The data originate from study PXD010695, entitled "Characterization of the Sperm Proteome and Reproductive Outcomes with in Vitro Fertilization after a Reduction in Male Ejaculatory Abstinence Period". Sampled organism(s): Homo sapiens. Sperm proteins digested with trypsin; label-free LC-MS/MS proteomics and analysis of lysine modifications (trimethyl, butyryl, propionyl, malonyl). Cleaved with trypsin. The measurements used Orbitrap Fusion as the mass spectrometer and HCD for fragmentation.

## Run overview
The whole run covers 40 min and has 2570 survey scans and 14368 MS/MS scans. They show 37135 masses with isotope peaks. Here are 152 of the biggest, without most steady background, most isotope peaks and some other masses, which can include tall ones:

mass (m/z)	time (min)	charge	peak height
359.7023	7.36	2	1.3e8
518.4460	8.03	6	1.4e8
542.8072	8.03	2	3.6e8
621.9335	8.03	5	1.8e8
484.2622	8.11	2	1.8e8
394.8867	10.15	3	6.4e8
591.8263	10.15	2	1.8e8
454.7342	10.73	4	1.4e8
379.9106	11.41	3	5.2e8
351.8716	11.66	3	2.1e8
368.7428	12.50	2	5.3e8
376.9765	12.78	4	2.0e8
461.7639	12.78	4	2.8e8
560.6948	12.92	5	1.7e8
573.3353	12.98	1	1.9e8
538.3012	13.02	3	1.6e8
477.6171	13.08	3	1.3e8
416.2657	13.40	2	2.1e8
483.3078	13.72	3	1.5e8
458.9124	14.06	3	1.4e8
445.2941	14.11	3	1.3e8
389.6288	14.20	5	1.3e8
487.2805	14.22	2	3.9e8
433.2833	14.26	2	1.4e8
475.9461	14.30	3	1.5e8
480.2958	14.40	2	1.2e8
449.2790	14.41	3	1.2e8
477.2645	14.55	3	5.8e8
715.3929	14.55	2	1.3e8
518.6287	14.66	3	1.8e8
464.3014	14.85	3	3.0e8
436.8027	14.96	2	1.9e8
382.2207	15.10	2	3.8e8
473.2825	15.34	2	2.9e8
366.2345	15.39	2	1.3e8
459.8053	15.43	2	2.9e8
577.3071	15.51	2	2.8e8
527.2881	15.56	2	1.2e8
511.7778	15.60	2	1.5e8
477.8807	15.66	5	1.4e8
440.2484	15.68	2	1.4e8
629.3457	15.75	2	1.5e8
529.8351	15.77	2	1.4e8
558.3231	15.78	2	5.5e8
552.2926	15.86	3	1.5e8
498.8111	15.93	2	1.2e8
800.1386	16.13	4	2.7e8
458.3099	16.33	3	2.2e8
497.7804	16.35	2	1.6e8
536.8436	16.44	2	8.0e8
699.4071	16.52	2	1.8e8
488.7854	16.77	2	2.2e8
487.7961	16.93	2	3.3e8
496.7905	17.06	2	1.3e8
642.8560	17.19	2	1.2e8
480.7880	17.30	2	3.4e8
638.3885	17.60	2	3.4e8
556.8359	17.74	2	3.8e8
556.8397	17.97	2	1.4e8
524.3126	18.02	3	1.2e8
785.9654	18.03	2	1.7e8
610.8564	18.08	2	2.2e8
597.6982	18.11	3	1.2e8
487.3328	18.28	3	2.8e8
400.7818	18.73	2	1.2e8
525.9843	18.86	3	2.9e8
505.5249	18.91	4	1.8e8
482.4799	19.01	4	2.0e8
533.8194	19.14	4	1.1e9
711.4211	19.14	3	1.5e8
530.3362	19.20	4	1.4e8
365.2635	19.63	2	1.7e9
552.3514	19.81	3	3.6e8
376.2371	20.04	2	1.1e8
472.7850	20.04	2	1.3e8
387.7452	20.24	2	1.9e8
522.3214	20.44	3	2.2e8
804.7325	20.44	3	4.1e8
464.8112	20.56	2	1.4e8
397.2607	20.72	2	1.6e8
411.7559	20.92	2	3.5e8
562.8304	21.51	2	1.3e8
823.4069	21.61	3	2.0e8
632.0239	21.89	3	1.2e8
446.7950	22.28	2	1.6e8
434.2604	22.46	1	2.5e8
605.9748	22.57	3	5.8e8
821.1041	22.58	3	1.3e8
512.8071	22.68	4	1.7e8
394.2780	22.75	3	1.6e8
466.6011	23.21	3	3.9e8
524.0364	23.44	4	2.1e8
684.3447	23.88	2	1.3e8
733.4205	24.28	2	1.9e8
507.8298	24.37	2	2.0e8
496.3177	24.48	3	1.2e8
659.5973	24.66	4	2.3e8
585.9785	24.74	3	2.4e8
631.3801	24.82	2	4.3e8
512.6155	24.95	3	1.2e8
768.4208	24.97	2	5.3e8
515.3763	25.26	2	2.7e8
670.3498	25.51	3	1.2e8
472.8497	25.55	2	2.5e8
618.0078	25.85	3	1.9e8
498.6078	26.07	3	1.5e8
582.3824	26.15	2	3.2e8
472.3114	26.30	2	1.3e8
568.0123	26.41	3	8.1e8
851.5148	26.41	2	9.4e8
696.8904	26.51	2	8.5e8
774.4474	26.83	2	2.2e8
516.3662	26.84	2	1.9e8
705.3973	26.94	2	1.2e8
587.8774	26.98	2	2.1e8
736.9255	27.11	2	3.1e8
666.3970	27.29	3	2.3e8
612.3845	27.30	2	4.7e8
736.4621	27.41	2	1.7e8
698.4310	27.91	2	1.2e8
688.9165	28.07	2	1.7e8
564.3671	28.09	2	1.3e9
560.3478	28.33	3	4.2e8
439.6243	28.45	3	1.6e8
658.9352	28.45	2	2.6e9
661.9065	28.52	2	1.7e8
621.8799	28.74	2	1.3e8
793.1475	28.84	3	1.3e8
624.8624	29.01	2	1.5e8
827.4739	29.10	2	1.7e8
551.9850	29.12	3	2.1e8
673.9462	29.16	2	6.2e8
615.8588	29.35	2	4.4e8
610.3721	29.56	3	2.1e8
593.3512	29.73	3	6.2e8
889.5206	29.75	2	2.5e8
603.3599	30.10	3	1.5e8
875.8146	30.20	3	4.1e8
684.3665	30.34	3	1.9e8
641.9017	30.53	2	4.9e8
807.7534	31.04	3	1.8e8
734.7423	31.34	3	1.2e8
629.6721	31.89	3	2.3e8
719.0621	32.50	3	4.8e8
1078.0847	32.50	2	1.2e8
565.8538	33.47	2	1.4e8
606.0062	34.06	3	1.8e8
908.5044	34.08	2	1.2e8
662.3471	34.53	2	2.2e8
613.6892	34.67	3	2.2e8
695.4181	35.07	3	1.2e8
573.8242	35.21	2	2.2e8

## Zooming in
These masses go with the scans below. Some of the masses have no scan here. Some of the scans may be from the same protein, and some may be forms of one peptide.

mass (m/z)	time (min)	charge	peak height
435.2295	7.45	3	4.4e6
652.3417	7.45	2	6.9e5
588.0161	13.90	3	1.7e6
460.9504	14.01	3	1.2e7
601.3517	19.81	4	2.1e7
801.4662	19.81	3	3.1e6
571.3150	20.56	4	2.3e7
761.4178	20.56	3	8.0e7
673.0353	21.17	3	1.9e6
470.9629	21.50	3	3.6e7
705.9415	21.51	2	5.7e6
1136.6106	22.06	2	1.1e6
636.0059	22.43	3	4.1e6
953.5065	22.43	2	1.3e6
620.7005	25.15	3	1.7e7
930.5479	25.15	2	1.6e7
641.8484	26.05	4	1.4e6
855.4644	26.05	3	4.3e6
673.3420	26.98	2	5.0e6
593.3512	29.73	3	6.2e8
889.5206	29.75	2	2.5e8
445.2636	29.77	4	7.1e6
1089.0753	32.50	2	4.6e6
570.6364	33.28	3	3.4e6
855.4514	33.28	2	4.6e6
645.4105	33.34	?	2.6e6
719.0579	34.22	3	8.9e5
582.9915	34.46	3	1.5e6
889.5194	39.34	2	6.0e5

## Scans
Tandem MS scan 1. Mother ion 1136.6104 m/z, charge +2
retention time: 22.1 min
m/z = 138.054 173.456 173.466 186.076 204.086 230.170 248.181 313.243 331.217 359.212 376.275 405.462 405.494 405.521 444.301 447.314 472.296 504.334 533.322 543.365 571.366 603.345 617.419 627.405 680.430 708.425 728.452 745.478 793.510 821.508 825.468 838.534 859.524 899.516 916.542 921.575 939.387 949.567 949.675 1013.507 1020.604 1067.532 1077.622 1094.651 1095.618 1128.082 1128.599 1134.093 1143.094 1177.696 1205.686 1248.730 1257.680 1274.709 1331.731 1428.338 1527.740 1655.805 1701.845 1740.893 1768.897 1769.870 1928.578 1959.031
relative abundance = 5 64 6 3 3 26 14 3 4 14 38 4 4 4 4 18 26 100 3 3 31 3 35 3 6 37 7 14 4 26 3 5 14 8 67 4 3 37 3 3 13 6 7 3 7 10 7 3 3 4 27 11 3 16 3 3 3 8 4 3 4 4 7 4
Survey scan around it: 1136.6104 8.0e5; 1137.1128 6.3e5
Leading candidate: [TMT6plex]-EIVHIQAGQC[Trioxidation]GNQIGAK[TMT6plex] (tentative, 45%) or [TMT6plex]-EIVHLQAGQC[Trioxidation]GNQIGAK[TMT6plex] (tentative, 45%)
Source protein: Tubulin beta-4B chain (TUBB4B, P68371) (or a close relative)
Assigned peaks, taking the likeliest candidate: 376.275: y1 | 447.314: y2 | 504.334: y3 | 617.419: y4 | 745.478: y5 | 859.524: y6 | 916.542: y7 | 1067.532: y8 | 1701.845: y14 | 359.212: b1 | 472.296: b2 | 571.366: b3 | 708.425: b4 | 821.508: b5 | 949.567: b6 | 1020.604: b7 | 1077.622: b8 | 1205.686: b9 | 603.345: b9++ | 1527.740: b12 | 1655.805: b13 | 1768.897: b14 | 728.452: y5-NH3 | 899.516: y7-NH3 | 331.217: a1 | 444.301: a2 | 543.365: a3 | 680.430: a4 | 793.510: a5 | 921.575: a6 | 1177.696: a9 | 1740.893: a14 | 230.170: whole tag

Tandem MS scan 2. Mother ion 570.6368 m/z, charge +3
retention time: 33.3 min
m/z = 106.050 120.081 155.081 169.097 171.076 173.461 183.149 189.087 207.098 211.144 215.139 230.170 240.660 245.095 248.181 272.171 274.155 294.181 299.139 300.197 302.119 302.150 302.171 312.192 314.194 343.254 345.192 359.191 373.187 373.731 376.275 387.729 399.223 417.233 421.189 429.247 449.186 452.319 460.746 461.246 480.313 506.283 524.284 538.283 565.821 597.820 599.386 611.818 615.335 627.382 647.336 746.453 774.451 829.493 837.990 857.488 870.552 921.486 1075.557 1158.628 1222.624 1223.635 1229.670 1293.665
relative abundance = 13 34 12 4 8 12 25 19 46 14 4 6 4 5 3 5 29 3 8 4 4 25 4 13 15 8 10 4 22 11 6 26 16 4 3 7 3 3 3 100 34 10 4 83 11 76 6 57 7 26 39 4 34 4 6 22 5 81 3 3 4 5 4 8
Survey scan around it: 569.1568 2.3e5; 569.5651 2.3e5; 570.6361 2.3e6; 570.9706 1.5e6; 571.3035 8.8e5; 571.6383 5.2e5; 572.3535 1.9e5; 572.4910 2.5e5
Leading candidate: [TMT6plex]-LHFFM[Oxidation]PGFAPLTS (firm, 99%)
Source protein: Tubulin beta-4B chain (TUBB4B, P68371) (or a close relative)
Assigned peaks: 106.050: y1 | 207.098: y2 | 417.233: y4 | 343.254: b1 | 480.313: b2 | 240.660: b2++ | 627.382: b3 | 314.194: b3++ | 774.451: b4 | 387.729: b4++ | 921.486: b5 | 461.246: b5++ | 1075.557: b7 | 538.283: b7++ | 1222.624: b8 | 611.818: b8++ | 1293.665: b9 | 647.336: b9++ | 189.087: y2-H2O | 302.171: y3-H2O | 399.223: y4-H2O | 857.488: b5-CH4SO | 1158.628: b8-CH4SO | 1229.670: b9-CH4SO | 452.319: a2 | 599.386: a3 | 746.453: a4 | 155.081: PG internal | 169.097: AP internal | 183.149: PL-CO internal | 211.144: PL internal | 215.139: LT internal | 245.095: M[Oxidation]P internal | 294.181: PLT-H2O internal | 302.119: M[Oxidation]PG internal | 302.150: PGF internal | 312.192: PLT internal | 373.187: PGFA internal | 429.247: FAPL internal | 449.186: FM[Oxidation]PG internal | 120.081: F immonium | 230.170: whole tag | 1223.635: b8 isotope

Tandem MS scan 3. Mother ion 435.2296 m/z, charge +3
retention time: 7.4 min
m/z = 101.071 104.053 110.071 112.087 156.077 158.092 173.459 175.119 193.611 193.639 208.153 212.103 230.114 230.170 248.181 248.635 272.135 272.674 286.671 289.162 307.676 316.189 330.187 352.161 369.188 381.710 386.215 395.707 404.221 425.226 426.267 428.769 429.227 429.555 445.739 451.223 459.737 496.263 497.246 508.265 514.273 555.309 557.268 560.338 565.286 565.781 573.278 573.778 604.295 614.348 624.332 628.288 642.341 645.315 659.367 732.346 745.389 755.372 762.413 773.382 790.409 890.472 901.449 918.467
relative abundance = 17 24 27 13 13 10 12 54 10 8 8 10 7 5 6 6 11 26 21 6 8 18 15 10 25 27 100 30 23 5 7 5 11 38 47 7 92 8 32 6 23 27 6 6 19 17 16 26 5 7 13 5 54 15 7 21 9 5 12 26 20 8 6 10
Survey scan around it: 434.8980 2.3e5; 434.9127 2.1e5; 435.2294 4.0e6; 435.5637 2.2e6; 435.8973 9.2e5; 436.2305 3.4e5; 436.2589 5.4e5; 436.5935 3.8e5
Leading candidate: [TMT6plex]-RGESMQPNR (firm, 99%)
Source protein: Eukaryotic translation initiation factor 3 subunit G (EIF3G, O75821)
Assigned peaks: 175.119: y1 | 289.162: y2 | 386.215: y3 | 193.611: y3++ | 514.273: y4 | 645.315: y5 | 732.346: y6 | 193.639: b1++ | 286.671: b3++ | 659.367: b4 | 330.187: b4++ | 790.409: b5 | 395.707: b5++ | 918.467: b6 | 459.737: b6++ | 508.265: b7++ | 565.286: b8++ | 158.092: y1-NH3 | 272.135: y2-NH3 | 369.188: y3-NH3 | 496.263: y4-H2O | 497.246: y4-NH3 | 628.288: y5-NH3 | 426.267: b2-NH3 | 555.309: b3-NH3 | 642.341: b4-NH3 | 773.382: b5-NH3 | 901.449: b6-NH3 | 451.223: b6-NH3++ | 762.413: a5 | 890.472: a6 | 429.227: precursor-H2O+++ | 429.555: precursor-NH3+++ | 212.103: PN internal | 101.071: Q immonium | 104.053: M immonium | 112.087: R-NH3 immonium | 230.170: whole tag

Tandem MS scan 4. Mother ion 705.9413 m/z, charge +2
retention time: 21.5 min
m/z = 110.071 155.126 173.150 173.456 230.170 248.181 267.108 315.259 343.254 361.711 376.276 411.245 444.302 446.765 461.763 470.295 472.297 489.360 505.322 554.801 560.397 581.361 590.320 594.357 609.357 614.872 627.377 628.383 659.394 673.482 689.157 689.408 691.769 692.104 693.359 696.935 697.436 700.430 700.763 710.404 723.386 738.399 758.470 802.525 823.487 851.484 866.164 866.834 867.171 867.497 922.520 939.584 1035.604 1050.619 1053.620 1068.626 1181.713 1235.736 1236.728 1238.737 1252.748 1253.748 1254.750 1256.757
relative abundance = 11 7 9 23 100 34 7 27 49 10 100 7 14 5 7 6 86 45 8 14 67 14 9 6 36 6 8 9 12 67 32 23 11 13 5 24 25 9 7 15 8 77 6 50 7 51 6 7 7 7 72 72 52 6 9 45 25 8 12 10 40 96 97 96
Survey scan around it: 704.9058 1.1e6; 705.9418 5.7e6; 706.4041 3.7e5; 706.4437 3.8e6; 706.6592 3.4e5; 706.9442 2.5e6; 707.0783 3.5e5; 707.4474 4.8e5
Leading candidate: [TMT6plex]-LEHELAIK[TMT6plex] (firm, 99%)
Source protein: Tektin-5 (TEKT5, Q96M29)
Assigned peaks: 376.276: y1 | 489.360: y2 | 560.397: y3 | 673.482: y4 | 802.525: y5 | 939.584: y6 | 470.295: y6++ | 1068.626: y7 | 343.254: b1 | 472.297: b2 | 609.357: b3 | 738.399: b4 | 851.484: b5 | 922.520: b6 | 461.763: b6++ | 1035.604: b7 | 1050.619: y7-H2O | 315.259: a1 | 444.302: a2 | 581.361: a3 | 710.404: a4 | 823.487: a5 | 696.935: precursor-H2O++ | 267.108: EH internal | 110.071: H immonium | 230.170: whole tag | 697.436: precursor-H2O++ isotope

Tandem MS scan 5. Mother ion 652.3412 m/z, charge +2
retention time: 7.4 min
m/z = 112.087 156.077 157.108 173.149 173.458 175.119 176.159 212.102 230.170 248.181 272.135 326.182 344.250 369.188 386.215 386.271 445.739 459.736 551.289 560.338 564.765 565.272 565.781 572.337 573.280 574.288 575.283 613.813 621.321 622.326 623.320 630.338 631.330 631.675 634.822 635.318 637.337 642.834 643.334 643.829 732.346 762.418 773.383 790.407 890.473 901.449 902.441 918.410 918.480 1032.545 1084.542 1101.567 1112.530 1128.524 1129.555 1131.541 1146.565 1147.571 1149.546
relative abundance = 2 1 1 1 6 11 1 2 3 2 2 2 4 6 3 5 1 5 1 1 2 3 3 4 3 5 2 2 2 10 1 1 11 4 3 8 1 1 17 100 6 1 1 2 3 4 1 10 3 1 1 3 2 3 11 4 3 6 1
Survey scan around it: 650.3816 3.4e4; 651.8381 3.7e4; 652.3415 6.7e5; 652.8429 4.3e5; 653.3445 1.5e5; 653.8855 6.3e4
The same neutral mass as scan 3, at another charge and at about the same time. Recurring here: scan 3's b5, b6++, y1, y3 and y6.
Leading candidate: [TMT6plex]-RGESMQPNR (firm, 98%)
Source protein: Eukaryotic translation initiation factor 3 subunit G (EIF3G, O75821)
Assigned peaks: 175.119: y1 | 386.215: y3 | 732.346: y6 | 918.410: y8 | 386.271: b1 | 572.337: b3 | 790.407: b5 | 459.736: b6++ | 1129.555: b8 | 157.108: y1-H2O | 272.135: y2-NH3 | 369.188: y3-NH3 | 773.383: b5-NH3 | 1112.530: b8-NH3 | 762.418: a5 | 1101.567: a8 | 643.334: precursor-H2O++ | 643.829: precursor-NH3++ | 212.102: PN internal | 112.087: R-NH3 immonium | 230.170: whole tag

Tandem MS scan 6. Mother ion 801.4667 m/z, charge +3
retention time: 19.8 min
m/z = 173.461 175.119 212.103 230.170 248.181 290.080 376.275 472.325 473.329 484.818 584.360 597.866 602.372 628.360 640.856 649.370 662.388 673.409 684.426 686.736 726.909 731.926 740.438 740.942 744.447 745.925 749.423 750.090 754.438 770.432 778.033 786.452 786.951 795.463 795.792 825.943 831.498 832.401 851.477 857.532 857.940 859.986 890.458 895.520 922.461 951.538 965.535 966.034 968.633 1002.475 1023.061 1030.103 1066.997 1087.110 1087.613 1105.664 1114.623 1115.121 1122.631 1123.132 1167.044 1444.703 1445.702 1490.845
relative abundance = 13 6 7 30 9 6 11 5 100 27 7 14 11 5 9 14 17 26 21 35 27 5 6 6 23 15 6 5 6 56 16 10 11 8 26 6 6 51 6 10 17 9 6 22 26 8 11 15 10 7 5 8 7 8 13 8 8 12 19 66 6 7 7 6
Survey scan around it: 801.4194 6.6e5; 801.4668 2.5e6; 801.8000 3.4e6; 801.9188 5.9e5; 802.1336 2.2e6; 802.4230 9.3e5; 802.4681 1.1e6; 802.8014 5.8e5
Leading candidate: [TMT6plex]-DK[TMT6plex]EFYRPIPNPNPK[TMT6plex] (good, 90%)
Source protein: Protein SPMIP9 (SPMIP9, Q96LM6)
Assigned peaks: 376.275: y1 | 473.329: y2 | 684.426: y4 | 895.520: y6 | 1105.664: y8 | 786.452: y11++ | 686.736: y13+++ | 831.498: b3 | 649.370: b6++ | 754.438: b8++ | 859.986: b10++ | 965.535: b12++ | 640.856: b6-NH3++ | 1490.845: b8-NH3 | 745.925: b8-NH3++ | 851.477: b10-NH3++ | 795.463: precursor-H2O+++ | 795.792: precursor-NH3+++ | 230.170: whole tag | 786.951: y11++ isotope | 966.034: b12++ isotope

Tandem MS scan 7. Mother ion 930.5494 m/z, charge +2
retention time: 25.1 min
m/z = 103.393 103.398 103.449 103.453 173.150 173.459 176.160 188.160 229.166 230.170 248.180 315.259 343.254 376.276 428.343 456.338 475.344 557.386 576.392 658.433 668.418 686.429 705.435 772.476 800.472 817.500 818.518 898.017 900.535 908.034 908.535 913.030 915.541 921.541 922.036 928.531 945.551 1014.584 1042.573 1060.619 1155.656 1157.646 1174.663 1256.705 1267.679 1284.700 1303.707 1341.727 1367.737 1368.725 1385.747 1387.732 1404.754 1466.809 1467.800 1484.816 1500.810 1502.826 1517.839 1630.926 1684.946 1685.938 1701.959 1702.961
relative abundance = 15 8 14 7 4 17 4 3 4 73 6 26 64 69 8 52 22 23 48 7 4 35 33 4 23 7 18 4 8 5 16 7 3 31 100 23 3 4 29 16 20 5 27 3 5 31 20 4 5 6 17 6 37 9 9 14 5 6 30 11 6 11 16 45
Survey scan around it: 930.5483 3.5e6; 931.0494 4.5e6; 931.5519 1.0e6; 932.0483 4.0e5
Leading candidate: [TMT6plex]-LLTENQNLETVK[TMT6plex] (firm, 99%)
Source protein: Tektin-5 (TEKT5, Q96M29)
Assigned peaks: 376.276: y1 | 475.344: y2 | 576.392: y3 | 705.435: y4 | 818.518: y5 | 1060.619: y7 | 1174.663: y8 | 1303.707: y9 | 1404.754: y10 | 1517.839: y11 | 343.254: b1 | 456.338: b2 | 557.386: b3 | 686.429: b4 | 800.472: b5 | 928.531: b6 | 1042.573: b7 | 1155.656: b8 | 1284.700: b9 | 1385.747: b10 | 1484.816: b11 | 915.541: y6-NH3 | 1157.646: y8-NH3 | 1387.732: y10-NH3 | 1500.810: y11-NH3 | 668.418: b4-H2O | 1267.679: b9-NH3 | 1367.737: b10-H2O | 1368.725: b10-NH3 | 1466.809: b11-H2O | 1467.800: b11-NH3 | 315.259: a1 | 428.343: a2 | 658.433: a4 | 772.476: a5 | 900.535: a6 | 1014.584: a7 | 1256.705: a9 | 921.541: precursor-H2O++ | 922.036: precursor-NH3++ | 230.170: whole tag

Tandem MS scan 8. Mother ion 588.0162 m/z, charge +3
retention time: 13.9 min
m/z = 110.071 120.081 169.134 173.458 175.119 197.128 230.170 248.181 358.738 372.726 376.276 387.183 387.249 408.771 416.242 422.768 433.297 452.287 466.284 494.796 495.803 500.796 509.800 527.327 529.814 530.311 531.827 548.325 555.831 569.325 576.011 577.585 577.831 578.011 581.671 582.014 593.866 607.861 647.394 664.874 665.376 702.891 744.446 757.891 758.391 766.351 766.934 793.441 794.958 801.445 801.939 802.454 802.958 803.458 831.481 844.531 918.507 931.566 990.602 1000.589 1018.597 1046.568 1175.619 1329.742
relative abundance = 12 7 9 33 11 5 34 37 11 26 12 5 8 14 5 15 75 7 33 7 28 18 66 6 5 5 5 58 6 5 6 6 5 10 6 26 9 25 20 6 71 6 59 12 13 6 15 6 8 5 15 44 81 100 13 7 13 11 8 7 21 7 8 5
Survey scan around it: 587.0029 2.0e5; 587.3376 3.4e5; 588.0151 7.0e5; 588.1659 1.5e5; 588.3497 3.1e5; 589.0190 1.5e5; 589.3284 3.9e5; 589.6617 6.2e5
Leading candidate: [TMT6plex]-K[TMT6plex]EGASSPVN[Deamidated]GK[TMT6plex] (firm, 99%)
Source protein: Kinesin-like protein KIF9 (KIF9, Q9HAQ2)
Assigned peaks: 376.276: y1 | 433.297: y2 | 548.325: y3 | 647.394: y4 | 744.446: y5 | 372.726: y5++ | 831.481: y6 | 416.242: y6++ | 918.507: y7 | 1046.568: y9 | 1175.619: y10 | 358.738: b2++ | 387.249: b3++ | 844.531: b4 | 422.768: b4++ | 931.566: b5 | 466.284: b5++ | 1018.597: b6 | 509.800: b6++ | 607.861: b8++ | 1329.742: b9 | 665.376: b9++ | 530.311: y3-H2O | 1000.589: b6-H2O | 500.796: b6-H2O++ | 990.602: a6 | 582.014: precursor-H2O+++ | 169.134: PV-CO internal | 197.128: PV internal | 230.170: whole tag

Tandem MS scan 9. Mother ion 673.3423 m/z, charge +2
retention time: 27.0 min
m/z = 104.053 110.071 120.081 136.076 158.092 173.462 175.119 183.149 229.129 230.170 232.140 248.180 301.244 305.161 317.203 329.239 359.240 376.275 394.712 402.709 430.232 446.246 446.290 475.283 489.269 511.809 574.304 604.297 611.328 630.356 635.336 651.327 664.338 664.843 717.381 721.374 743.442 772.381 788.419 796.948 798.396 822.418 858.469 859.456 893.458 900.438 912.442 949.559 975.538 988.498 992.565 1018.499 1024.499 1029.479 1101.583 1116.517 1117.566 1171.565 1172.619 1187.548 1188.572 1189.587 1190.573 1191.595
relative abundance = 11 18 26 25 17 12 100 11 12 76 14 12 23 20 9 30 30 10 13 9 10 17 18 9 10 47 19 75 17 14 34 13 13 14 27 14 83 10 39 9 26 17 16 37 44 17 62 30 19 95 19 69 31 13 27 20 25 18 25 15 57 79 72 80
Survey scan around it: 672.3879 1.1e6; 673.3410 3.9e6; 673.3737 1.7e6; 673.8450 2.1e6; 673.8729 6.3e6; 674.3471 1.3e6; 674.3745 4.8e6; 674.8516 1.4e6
Leading candidate: [TMT6plex]-SEQFTAMFR (firm, 99%)
Source protein: Tubulin beta-4B chain (TUBB4B, P68371) (or a close relative)
Assigned peaks: 175.119: y1 | 772.381: y6 | 900.438: y7 | 1029.479: y8 | 317.203: b1 | 446.246: b2 | 574.304: b3 | 721.374: b4 | 822.418: b5 | 893.458: b6 | 1024.499: b7 | 1171.565: b8 | 158.092: y1-NH3 | 305.161: y2-NH3 | 664.338: precursor-H2O++ | 104.053: M immonium | 120.081: F immonium | 230.170: whole tag | 664.843: precursor-H2O++ isotope

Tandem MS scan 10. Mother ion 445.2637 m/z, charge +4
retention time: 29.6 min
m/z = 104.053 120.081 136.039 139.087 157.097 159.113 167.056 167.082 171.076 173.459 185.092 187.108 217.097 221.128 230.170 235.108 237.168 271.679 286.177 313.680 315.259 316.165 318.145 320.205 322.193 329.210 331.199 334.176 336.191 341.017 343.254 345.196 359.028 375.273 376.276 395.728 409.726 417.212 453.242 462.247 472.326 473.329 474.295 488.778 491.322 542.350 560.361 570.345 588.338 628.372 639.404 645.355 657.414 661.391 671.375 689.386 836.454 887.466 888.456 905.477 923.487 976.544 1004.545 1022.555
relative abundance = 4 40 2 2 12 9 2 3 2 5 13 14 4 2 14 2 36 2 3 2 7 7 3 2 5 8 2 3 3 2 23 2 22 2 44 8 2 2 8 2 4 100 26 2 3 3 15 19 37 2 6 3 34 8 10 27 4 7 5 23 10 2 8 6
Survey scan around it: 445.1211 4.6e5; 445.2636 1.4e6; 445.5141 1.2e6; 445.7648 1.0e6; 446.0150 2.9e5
Leading candidate: [TMT6plex]-IMNTFSVVPSPK[TMT6plex] (firm, 99%)
Source protein: Tubulin beta-4B chain (TUBB4B, P68371) (or a close relative)
Assigned peaks: 376.276: y1 | 473.329: y2 | 237.168: y2++ | 560.361: y3 | 657.414: y4 | 329.210: y4++ | 343.254: b1 | 474.295: b2 | 588.338: b3 | 689.386: b4 | 836.454: b5 | 923.487: b6 | 1022.555: b7 | 542.350: y3-H2O | 271.679: y3-H2O++ | 639.404: y4-H2O | 320.205: y4-H2O++ | 671.375: b4-H2O | 905.477: b6-H2O | 1004.545: b7-H2O | 315.259: a1 | 661.391: a4 | 157.097: PS-CO internal | 159.113: SV-CO internal | 167.082: PS-H2O internal | 185.092: PS internal | 187.108: SV internal | 217.097: FS-H2O internal | 235.108: FS internal | 286.177: SVV internal | 316.165: FSV-H2O internal | 334.176: FSV internal | 104.053: M immonium | 120.081: F immonium | 230.170: whole tag

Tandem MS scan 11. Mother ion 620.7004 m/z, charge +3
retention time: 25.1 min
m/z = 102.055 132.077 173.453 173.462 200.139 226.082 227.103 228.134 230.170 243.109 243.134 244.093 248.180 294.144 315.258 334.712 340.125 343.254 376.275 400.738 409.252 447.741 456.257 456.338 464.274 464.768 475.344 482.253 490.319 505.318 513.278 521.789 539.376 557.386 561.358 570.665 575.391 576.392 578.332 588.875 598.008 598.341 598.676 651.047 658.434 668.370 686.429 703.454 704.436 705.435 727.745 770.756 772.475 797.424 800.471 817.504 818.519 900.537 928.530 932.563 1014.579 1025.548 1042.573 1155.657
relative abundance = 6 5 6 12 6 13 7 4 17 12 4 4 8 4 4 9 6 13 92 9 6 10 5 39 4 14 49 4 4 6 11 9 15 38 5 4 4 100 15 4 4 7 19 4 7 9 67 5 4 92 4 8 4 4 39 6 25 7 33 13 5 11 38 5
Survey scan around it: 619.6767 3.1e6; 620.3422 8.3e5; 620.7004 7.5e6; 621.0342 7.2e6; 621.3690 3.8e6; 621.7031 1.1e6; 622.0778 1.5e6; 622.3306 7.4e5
Same neutral mass as scan 7, at another charge and at about the same time. The peaks in common include that scan's b6, b7, b8, y1, y2, y3, y4 and y5.
Leading candidate: [TMT6plex]-LLTENQNLETVK[TMT6plex] (firm, 99%)
Source protein: Tektin-5 (TEKT5, Q96M29)
Assigned peaks: 376.275: y1 | 475.344: y2 | 576.392: y3 | 705.435: y4 | 818.519: y5 | 932.563: y6 | 343.254: b1 | 456.338: b2 | 557.386: b3 | 686.429: b4 | 800.471: b5 | 928.530: b6 | 1042.573: b7 | 1155.657: b8 | 539.376: b3-H2O | 1025.548: b7-NH3 | 315.258: a1 | 658.434: a4 | 772.475: a5 | 900.537: a6 | 1014.579: a7 | 200.139: NL-CO internal | 226.082: EN-H2O internal | 228.134: NL internal | 243.109: NQ internal | 243.134: LE internal | 244.093: EN internal | 102.055: E immonium | 230.170: whole tag

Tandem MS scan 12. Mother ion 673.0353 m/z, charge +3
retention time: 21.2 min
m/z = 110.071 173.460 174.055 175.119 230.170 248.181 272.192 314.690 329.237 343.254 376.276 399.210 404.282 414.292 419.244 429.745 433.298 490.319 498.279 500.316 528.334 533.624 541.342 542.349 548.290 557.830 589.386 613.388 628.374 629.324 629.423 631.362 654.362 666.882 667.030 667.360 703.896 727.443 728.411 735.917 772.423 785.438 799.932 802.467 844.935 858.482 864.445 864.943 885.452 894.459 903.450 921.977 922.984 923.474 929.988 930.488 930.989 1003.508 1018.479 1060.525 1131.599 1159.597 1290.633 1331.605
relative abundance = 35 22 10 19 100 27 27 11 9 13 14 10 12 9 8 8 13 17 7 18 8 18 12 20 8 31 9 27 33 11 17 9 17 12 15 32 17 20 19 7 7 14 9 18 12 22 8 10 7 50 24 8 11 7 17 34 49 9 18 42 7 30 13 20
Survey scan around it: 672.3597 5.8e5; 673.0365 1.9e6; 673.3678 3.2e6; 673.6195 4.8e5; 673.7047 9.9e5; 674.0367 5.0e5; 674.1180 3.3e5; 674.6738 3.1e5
Leading candidate: [TMT6plex]-VK[TMT6plex]PTDDFAHEMIR (firm, 99%)
Source protein: Kinesin-like protein KIF9 (KIF9, Q9HAQ2)
Assigned peaks: 175.119: y1 | 419.244: y3 | 548.290: y4 | 903.450: y7 | 1018.479: y8 | 1331.605: y11 | 844.935: y12++ | 329.237: b1 | 500.316: b5++ | 557.830: b6++ | 631.362: b7++ | 666.882: b8++ | 799.932: b10++ | 667.030: precursor-H2O+++ | 667.360: precursor-NH3+++ | 110.071: H immonium | 230.170: whole tag

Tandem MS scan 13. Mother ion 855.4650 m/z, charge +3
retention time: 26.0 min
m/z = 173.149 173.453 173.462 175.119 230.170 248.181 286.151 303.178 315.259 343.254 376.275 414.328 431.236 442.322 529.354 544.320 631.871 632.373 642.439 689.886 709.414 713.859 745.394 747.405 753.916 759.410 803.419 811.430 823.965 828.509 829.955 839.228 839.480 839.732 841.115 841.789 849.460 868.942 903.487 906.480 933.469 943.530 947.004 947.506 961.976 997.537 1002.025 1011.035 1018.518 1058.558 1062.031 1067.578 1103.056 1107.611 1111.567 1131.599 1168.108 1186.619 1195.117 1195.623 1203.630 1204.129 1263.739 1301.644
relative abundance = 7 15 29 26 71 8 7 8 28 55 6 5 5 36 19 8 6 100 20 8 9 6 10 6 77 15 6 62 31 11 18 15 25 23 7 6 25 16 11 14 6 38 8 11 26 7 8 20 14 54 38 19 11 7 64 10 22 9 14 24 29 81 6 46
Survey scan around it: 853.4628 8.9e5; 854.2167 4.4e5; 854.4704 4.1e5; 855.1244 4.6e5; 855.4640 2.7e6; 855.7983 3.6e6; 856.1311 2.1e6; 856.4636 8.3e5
Leading candidate: [TMT6plex]-IVSLGEDDQDK[TMT6plex]FSQLQQR (firm, 99%)
Source protein: Kinesin-like protein KIF9 (KIF9, Q9HAQ2)
Assigned peaks: 175.119: y1 | 303.178: y2 | 431.236: y3 | 544.320: y4 | 759.410: y6 | 906.480: y7 | 1263.739: y8 | 632.373: y8++ | 689.886: y9++ | 753.916: y10++ | 811.430: y11++ | 868.942: y12++ | 933.469: y13++ | 961.976: y14++ | 1018.518: y15++ | 1062.031: y16++ | 1111.567: y17++ | 343.254: b1 | 442.322: b2 | 529.354: b3 | 642.439: b4 | 828.509: b6 | 943.530: b7 | 1058.558: b8 | 1186.619: b9 | 1301.644: b10 | 829.955: b11++ | 903.487: b12++ | 947.004: b13++ | 1011.035: b14++ | 1067.578: b15++ | 1131.599: b16++ | 286.151: y2-NH3 | 1103.056: y17-NH3++ | 1002.025: b14-H2O++ | 315.259: a1 | 414.328: a2 | 849.460: precursor-H2O+++ | 230.170: whole tag | 947.506: b13++ isotope

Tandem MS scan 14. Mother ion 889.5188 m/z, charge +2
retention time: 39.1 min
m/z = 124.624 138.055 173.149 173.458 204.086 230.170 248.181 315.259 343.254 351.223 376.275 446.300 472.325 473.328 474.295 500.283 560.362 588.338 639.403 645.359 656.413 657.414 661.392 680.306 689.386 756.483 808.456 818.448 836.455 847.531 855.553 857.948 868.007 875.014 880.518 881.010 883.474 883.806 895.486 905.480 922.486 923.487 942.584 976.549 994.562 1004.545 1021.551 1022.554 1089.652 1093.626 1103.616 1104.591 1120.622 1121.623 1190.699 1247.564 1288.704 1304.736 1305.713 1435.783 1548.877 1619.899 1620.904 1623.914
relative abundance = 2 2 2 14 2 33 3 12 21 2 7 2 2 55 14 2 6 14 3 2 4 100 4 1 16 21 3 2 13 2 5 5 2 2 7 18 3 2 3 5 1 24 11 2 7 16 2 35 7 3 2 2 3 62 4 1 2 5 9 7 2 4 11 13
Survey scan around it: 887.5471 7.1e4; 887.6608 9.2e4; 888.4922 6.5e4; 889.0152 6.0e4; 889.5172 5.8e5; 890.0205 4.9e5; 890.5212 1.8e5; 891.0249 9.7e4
The same neutral mass as scan 10, at another charge, but 9 min later. Shared peaks include that scan's b4, b5, b6, b7, y1, y2, y3 and y4.
Leading candidate: [TMT6plex]-IMNTFSVVPSPK[TMT6plex] (firm, 99%)
Source protein: Tubulin beta-4B chain (TUBB4B, P68371) (or a close relative)
Assigned peaks: 376.275: y1 | 473.328: y2 | 560.362: y3 | 657.414: y4 | 756.483: y5 | 855.553: y6 | 942.584: y7 | 1089.652: y8 | 1190.699: y9 | 1304.736: y10 | 1435.783: y11 | 343.254: b1 | 474.295: b2 | 588.338: b3 | 689.386: b4 | 836.455: b5 | 923.487: b6 | 1022.554: b7 | 1121.623: b8 | 1305.713: b10 | 639.403: y4-H2O | 818.448: b5-H2O | 905.480: b6-H2O | 1004.545: b7-H2O | 1103.616: b8-H2O | 1104.591: b8-NH3 | 315.259: a1 | 446.300: a2 | 661.392: a4 | 808.456: a5 | 895.486: a6 | 994.562: a7 | 1093.626: a8 | 880.518: precursor-H2O++ | 881.010: precursor-NH3++ | 230.170: whole tag

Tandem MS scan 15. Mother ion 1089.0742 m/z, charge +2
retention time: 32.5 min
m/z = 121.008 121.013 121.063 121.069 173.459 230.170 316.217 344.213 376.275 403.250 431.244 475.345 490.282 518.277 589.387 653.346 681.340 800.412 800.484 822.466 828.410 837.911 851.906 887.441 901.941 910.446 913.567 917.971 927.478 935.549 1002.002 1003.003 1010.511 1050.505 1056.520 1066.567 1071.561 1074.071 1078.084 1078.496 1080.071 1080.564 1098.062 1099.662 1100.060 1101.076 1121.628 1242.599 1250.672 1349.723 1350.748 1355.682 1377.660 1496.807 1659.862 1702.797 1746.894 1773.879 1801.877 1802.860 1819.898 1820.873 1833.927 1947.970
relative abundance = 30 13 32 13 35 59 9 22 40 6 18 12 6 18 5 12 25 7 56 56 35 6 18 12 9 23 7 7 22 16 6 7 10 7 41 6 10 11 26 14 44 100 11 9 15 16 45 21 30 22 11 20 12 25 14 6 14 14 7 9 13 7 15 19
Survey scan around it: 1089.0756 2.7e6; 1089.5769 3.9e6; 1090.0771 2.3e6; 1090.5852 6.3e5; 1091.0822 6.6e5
Leading candidate: no peptide assigned

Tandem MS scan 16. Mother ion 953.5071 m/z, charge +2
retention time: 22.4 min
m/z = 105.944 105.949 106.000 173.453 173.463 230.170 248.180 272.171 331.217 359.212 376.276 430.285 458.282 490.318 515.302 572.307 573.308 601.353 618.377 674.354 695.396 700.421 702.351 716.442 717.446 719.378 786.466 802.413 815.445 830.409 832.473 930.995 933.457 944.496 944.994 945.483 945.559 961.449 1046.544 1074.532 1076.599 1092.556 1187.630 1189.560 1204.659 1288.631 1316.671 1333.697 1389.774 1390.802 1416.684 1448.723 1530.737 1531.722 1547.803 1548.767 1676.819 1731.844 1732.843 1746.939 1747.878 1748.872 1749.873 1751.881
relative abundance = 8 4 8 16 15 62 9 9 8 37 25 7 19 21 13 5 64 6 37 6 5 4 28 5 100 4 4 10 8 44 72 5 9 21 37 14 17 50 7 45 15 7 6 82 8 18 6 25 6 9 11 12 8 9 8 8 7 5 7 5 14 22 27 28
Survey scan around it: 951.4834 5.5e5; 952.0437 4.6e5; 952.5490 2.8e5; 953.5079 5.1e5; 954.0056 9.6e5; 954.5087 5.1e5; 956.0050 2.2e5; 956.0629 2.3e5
Leading candidate: [TMT6plex]-EVDEQMLN[Deamidated]VQNK[TMT6plex] (firm, 99%)
Source protein: Tubulin beta-4B chain (TUBB4B, P68371) (or a close relative)
Assigned peaks: 376.276: y1 | 490.318: y2 | 618.377: y3 | 717.446: y4 | 832.473: y5 | 945.559: y6 | 1076.599: y7 | 1204.659: y8 | 1333.697: y9 | 1448.723: y10 | 1547.803: y11 | 359.212: b1 | 458.282: b2 | 573.308: b3 | 702.351: b4 | 830.409: b5 | 961.449: b6 | 1074.532: b7 | 1189.560: b8 | 1288.631: b9 | 1416.684: b10 | 1530.737: b11 | 601.353: y3-NH3 | 700.421: y4-NH3 | 815.445: y5-NH3 | 1187.630: y8-NH3 | 1316.671: y9-NH3 | 331.217: a1 | 430.285: a2 | 674.354: a4 | 802.413: a5 | 933.457: a6 | 1046.544: a7 | 944.496: precursor-H2O++ | 944.994: precursor-NH3++ | 230.170: whole tag

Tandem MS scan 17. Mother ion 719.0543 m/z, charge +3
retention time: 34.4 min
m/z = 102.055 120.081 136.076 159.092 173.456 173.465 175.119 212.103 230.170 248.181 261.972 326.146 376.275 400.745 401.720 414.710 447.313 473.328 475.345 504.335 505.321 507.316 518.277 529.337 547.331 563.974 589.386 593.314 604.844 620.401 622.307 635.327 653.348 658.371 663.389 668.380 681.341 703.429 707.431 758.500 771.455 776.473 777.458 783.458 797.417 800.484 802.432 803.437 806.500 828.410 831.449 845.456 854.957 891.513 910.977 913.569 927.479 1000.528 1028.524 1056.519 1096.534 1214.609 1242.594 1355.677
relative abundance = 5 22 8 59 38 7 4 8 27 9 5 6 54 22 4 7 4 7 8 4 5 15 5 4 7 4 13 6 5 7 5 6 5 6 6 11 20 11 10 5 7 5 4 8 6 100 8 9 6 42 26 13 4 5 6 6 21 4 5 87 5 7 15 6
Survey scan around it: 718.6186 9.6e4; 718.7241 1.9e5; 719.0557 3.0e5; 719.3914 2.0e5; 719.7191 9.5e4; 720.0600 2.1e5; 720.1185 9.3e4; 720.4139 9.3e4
Leading candidate: [TMT6plex]-NSSYFVEWIPNNVK[TMT6plex] (good, 90%)
Source protein: Tubulin beta-4B chain (TUBB4B, P68371) (or a close relative)
Assigned peaks: 376.275: y1 | 475.345: y2 | 589.386: y3 | 703.429: y4 | 800.484: y5 | 400.745: y5++ | 913.569: y6 | 518.277: b3 | 681.341: b4 | 828.410: b5 | 927.479: b6 | 1056.519: b7 | 1242.594: b8 | 1355.677: b9 | 783.458: y5-NH3 | 653.348: a4 | 1028.524: a7 | 1214.609: a8 | 212.103: PN internal | 326.146: PNN internal | 102.055: E immonium | 120.081: F immonium | 136.076: Y immonium | 159.092: W immonium | 230.170: whole tag

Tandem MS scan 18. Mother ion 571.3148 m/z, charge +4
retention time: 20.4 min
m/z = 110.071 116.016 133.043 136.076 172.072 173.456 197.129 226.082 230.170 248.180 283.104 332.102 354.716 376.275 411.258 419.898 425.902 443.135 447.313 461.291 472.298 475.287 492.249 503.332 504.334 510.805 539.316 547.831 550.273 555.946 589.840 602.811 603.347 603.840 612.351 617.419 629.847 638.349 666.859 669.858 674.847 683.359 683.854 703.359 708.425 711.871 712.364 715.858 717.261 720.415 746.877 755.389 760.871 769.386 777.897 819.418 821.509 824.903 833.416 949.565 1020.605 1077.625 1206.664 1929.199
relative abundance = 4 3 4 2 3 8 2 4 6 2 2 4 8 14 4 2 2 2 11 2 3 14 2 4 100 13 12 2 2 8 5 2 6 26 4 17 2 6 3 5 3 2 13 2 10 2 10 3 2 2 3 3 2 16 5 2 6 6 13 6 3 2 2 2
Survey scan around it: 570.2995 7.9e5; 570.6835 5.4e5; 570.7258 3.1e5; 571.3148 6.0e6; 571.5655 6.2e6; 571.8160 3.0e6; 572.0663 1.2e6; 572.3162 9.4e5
Leading candidate: [TMT6plex]-EIVHIQAGQC[Carbamidomethyl]GN[Deamidated]QIGAK[TMT6plex] (tentative, 40%) or [TMT6plex]-EIVHIQAGQ[Deamidated]C[Carbamidomethyl]GNQIGAK[TMT6plex] (speculative, 25%) or [TMT6plex]-EIVHLQAGQ[Deamidated]C[Carbamidomethyl]GNQIGAK[TMT6plex] (speculative, 25%)
Source protein: Tubulin beta-4B chain (TUBB4B, P68371) (or a close relative)
Assigned peaks, taking the likeliest candidate: 376.275: y1 | 447.313: y2 | 504.334: y3 | 617.419: y4 | 472.298: b2 | 708.425: b4 | 354.716: b4++ | 821.509: b5 | 411.258: b5++ | 949.565: b6 | 475.287: b6++ | 1020.605: b7 | 510.805: b7++ | 1077.625: b8 | 539.316: b8++ | 603.347: b9++ | 683.359: b10++ | 711.871: b11++ | 769.386: b12++ | 833.416: b13++ | 674.847: b10-NH3++ | 703.359: b11-NH3++ | 760.871: b12-NH3++ | 824.903: b13-NH3++ | 110.071: H immonium | 133.043: C(cam) immonium | 230.170: whole tag

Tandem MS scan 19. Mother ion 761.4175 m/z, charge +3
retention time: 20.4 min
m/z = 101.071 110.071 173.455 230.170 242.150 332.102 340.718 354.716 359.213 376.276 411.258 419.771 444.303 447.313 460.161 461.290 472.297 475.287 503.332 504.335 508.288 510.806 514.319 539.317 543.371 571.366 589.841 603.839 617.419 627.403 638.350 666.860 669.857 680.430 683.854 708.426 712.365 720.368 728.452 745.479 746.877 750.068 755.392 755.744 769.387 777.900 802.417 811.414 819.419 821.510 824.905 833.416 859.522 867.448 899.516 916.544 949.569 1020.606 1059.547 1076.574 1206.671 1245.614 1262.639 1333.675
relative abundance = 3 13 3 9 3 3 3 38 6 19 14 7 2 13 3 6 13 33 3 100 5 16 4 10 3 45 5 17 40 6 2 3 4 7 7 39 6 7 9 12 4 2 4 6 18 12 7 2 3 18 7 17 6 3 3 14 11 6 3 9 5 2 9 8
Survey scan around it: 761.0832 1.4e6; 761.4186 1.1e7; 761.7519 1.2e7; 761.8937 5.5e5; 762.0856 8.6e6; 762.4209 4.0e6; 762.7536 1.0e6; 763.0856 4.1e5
Leading candidate: [TMT6plex]-EIVHIQAGQ[Deamidated]C[Carbamidomethyl]GNQIGAK[TMT6plex] (tentative, 50%) or [TMT6plex]-EIVHLQAGQ[Deamidated]C[Carbamidomethyl]GNQIGAK[TMT6plex] (tentative, 50%)
Source protein: Tubulin beta-4B chain (TUBB4B, P68371) (or a close relative)
Assigned peaks, taking the likeliest candidate: 376.276: y1 | 447.313: y2 | 504.335: y3 | 617.419: y4 | 745.479: y5 | 859.522: y6 | 916.544: y7 | 1076.574: y8 | 1262.639: y10 | 1333.675: y11 | 359.213: b1 | 472.297: b2 | 571.366: b3 | 708.426: b4 | 354.716: b4++ | 821.510: b5 | 411.258: b5++ | 949.569: b6 | 475.287: b6++ | 1020.606: b7 | 510.806: b7++ | 539.317: b8++ | 1206.671: b9 | 603.839: b9++ | 683.854: b10++ | 712.365: b11++ | 769.387: b12++ | 833.416: b13++ | 728.452: y5-NH3 | 899.516: y7-NH3 | 1059.547: y8-NH3 | 1245.614: y10-NH3 | 824.905: b13-NH3++ | 444.303: a2 | 543.371: a3 | 680.430: a4 | 755.744: precursor-NH3+++ | 242.150: IQ internal | 332.102: C[Carbamidomethyl]GN internal | 460.161: C[Carbamidomethyl]GNQ internal | 101.071: Q immonium | 110.071: H immonium | 230.170: whole tag

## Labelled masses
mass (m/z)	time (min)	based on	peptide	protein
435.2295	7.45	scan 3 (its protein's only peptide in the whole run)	[TMT6plex]-RGESMQPNR	EIF3G (rests on one peptide)
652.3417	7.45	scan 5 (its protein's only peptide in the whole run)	[TMT6plex]-RGESMQPNR	EIF3G (rests on one peptide)
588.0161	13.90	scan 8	[TMT6plex]-K[TMT6plex]EGASSPVN[Deamidated]GK[TMT6plex]	KIF9
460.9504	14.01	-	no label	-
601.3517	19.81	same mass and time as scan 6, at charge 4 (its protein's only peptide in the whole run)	[TMT6plex]-DK[TMT6plex]EFYRPIPNPNPK[TMT6plex]	SPMIP9 (rests on one peptide)
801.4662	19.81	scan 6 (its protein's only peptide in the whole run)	[TMT6plex]-DK[TMT6plex]EFYRPIPNPNPK[TMT6plex]	SPMIP9 (rests on one peptide)
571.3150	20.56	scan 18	[TMT6plex]-EIVHIQAGQC[Carbamidomethyl]GN[Deamidated]QIGAK[TMT6plex] (site uncertain)	TUBB4B (or a close relative)
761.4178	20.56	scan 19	[TMT6plex]-EIVHIQAGQ[Deamidated]C[Carbamidomethyl]GNQIGAK[TMT6plex] (I or L uncertain)	TUBB4B (or a close relative)
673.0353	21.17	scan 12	[TMT6plex]-VK[TMT6plex]PTDDFAHEMIR	KIF9
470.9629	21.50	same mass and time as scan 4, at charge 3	[TMT6plex]-LEHELAIK[TMT6plex]	TEKT5
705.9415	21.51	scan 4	[TMT6plex]-LEHELAIK[TMT6plex]	TEKT5
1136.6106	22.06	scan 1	[TMT6plex]-EIVHIQAGQC[Trioxidation]GNQIGAK[TMT6plex] (I or L uncertain)	TUBB4B (or a close relative)
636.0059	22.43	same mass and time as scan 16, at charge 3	[TMT6plex]-EVDEQMLN[Deamidated]VQNK[TMT6plex]	TUBB4B (or a close relative)
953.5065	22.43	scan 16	[TMT6plex]-EVDEQMLN[Deamidated]VQNK[TMT6plex]	TUBB4B (or a close relative)
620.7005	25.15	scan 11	[TMT6plex]-LLTENQNLETVK[TMT6plex]	TEKT5
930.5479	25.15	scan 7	[TMT6plex]-LLTENQNLETVK[TMT6plex]	TEKT5
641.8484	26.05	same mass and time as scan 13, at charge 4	[TMT6plex]-IVSLGEDDQDK[TMT6plex]FSQLQQR	KIF9
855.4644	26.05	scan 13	[TMT6plex]-IVSLGEDDQDK[TMT6plex]FSQLQQR	KIF9
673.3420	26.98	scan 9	[TMT6plex]-SEQFTAMFR	TUBB4B (or a close relative)
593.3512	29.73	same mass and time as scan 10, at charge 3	[TMT6plex]-IMNTFSVVPSPK[TMT6plex]	TUBB4B (or a close relative)
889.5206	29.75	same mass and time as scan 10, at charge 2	[TMT6plex]-IMNTFSVVPSPK[TMT6plex]	TUBB4B (or a close relative)
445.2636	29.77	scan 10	[TMT6plex]-IMNTFSVVPSPK[TMT6plex]	TUBB4B (or a close relative)
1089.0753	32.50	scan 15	no label	-
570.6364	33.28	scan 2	[TMT6plex]-LHFFM[Oxidation]PGFAPLTS	TUBB4B (or a close relative)
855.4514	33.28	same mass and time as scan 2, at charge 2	[TMT6plex]-LHFFM[Oxidation]PGFAPLTS	TUBB4B (or a close relative)
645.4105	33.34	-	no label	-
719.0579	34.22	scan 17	[TMT6plex]-NSSYFVEWIPNNVK[TMT6plex]	TUBB4B (or a close relative)
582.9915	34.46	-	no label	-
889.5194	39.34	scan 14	[TMT6plex]-IMNTFSVVPSPK[TMT6plex]	TUBB4B (or a close relative)

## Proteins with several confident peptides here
- Scans 1, 2, 9, 10, 14, 16, 17, 18 and 19: 6 peptides of Tubulin beta-4B chain (TUBB4B, P68371). These scans cover residues 3-19, 163-174, 263-275, 325-350 and 382-390 of its 445 residues. Each could also come from a close relative.
- Scans 4, 7 and 11: 2 peptides of Tektin-5 (TEKT5, Q96M29). These scans cover residues 162-173 and 450-457 of its 485 residues.
- Scans 8, 12 and 13: 3 peptides of Kinesin-like protein KIF9 (KIF9, Q9HAQ2). These scans cover residues 13-25, 510-520 and 736-753 of its 790 residues.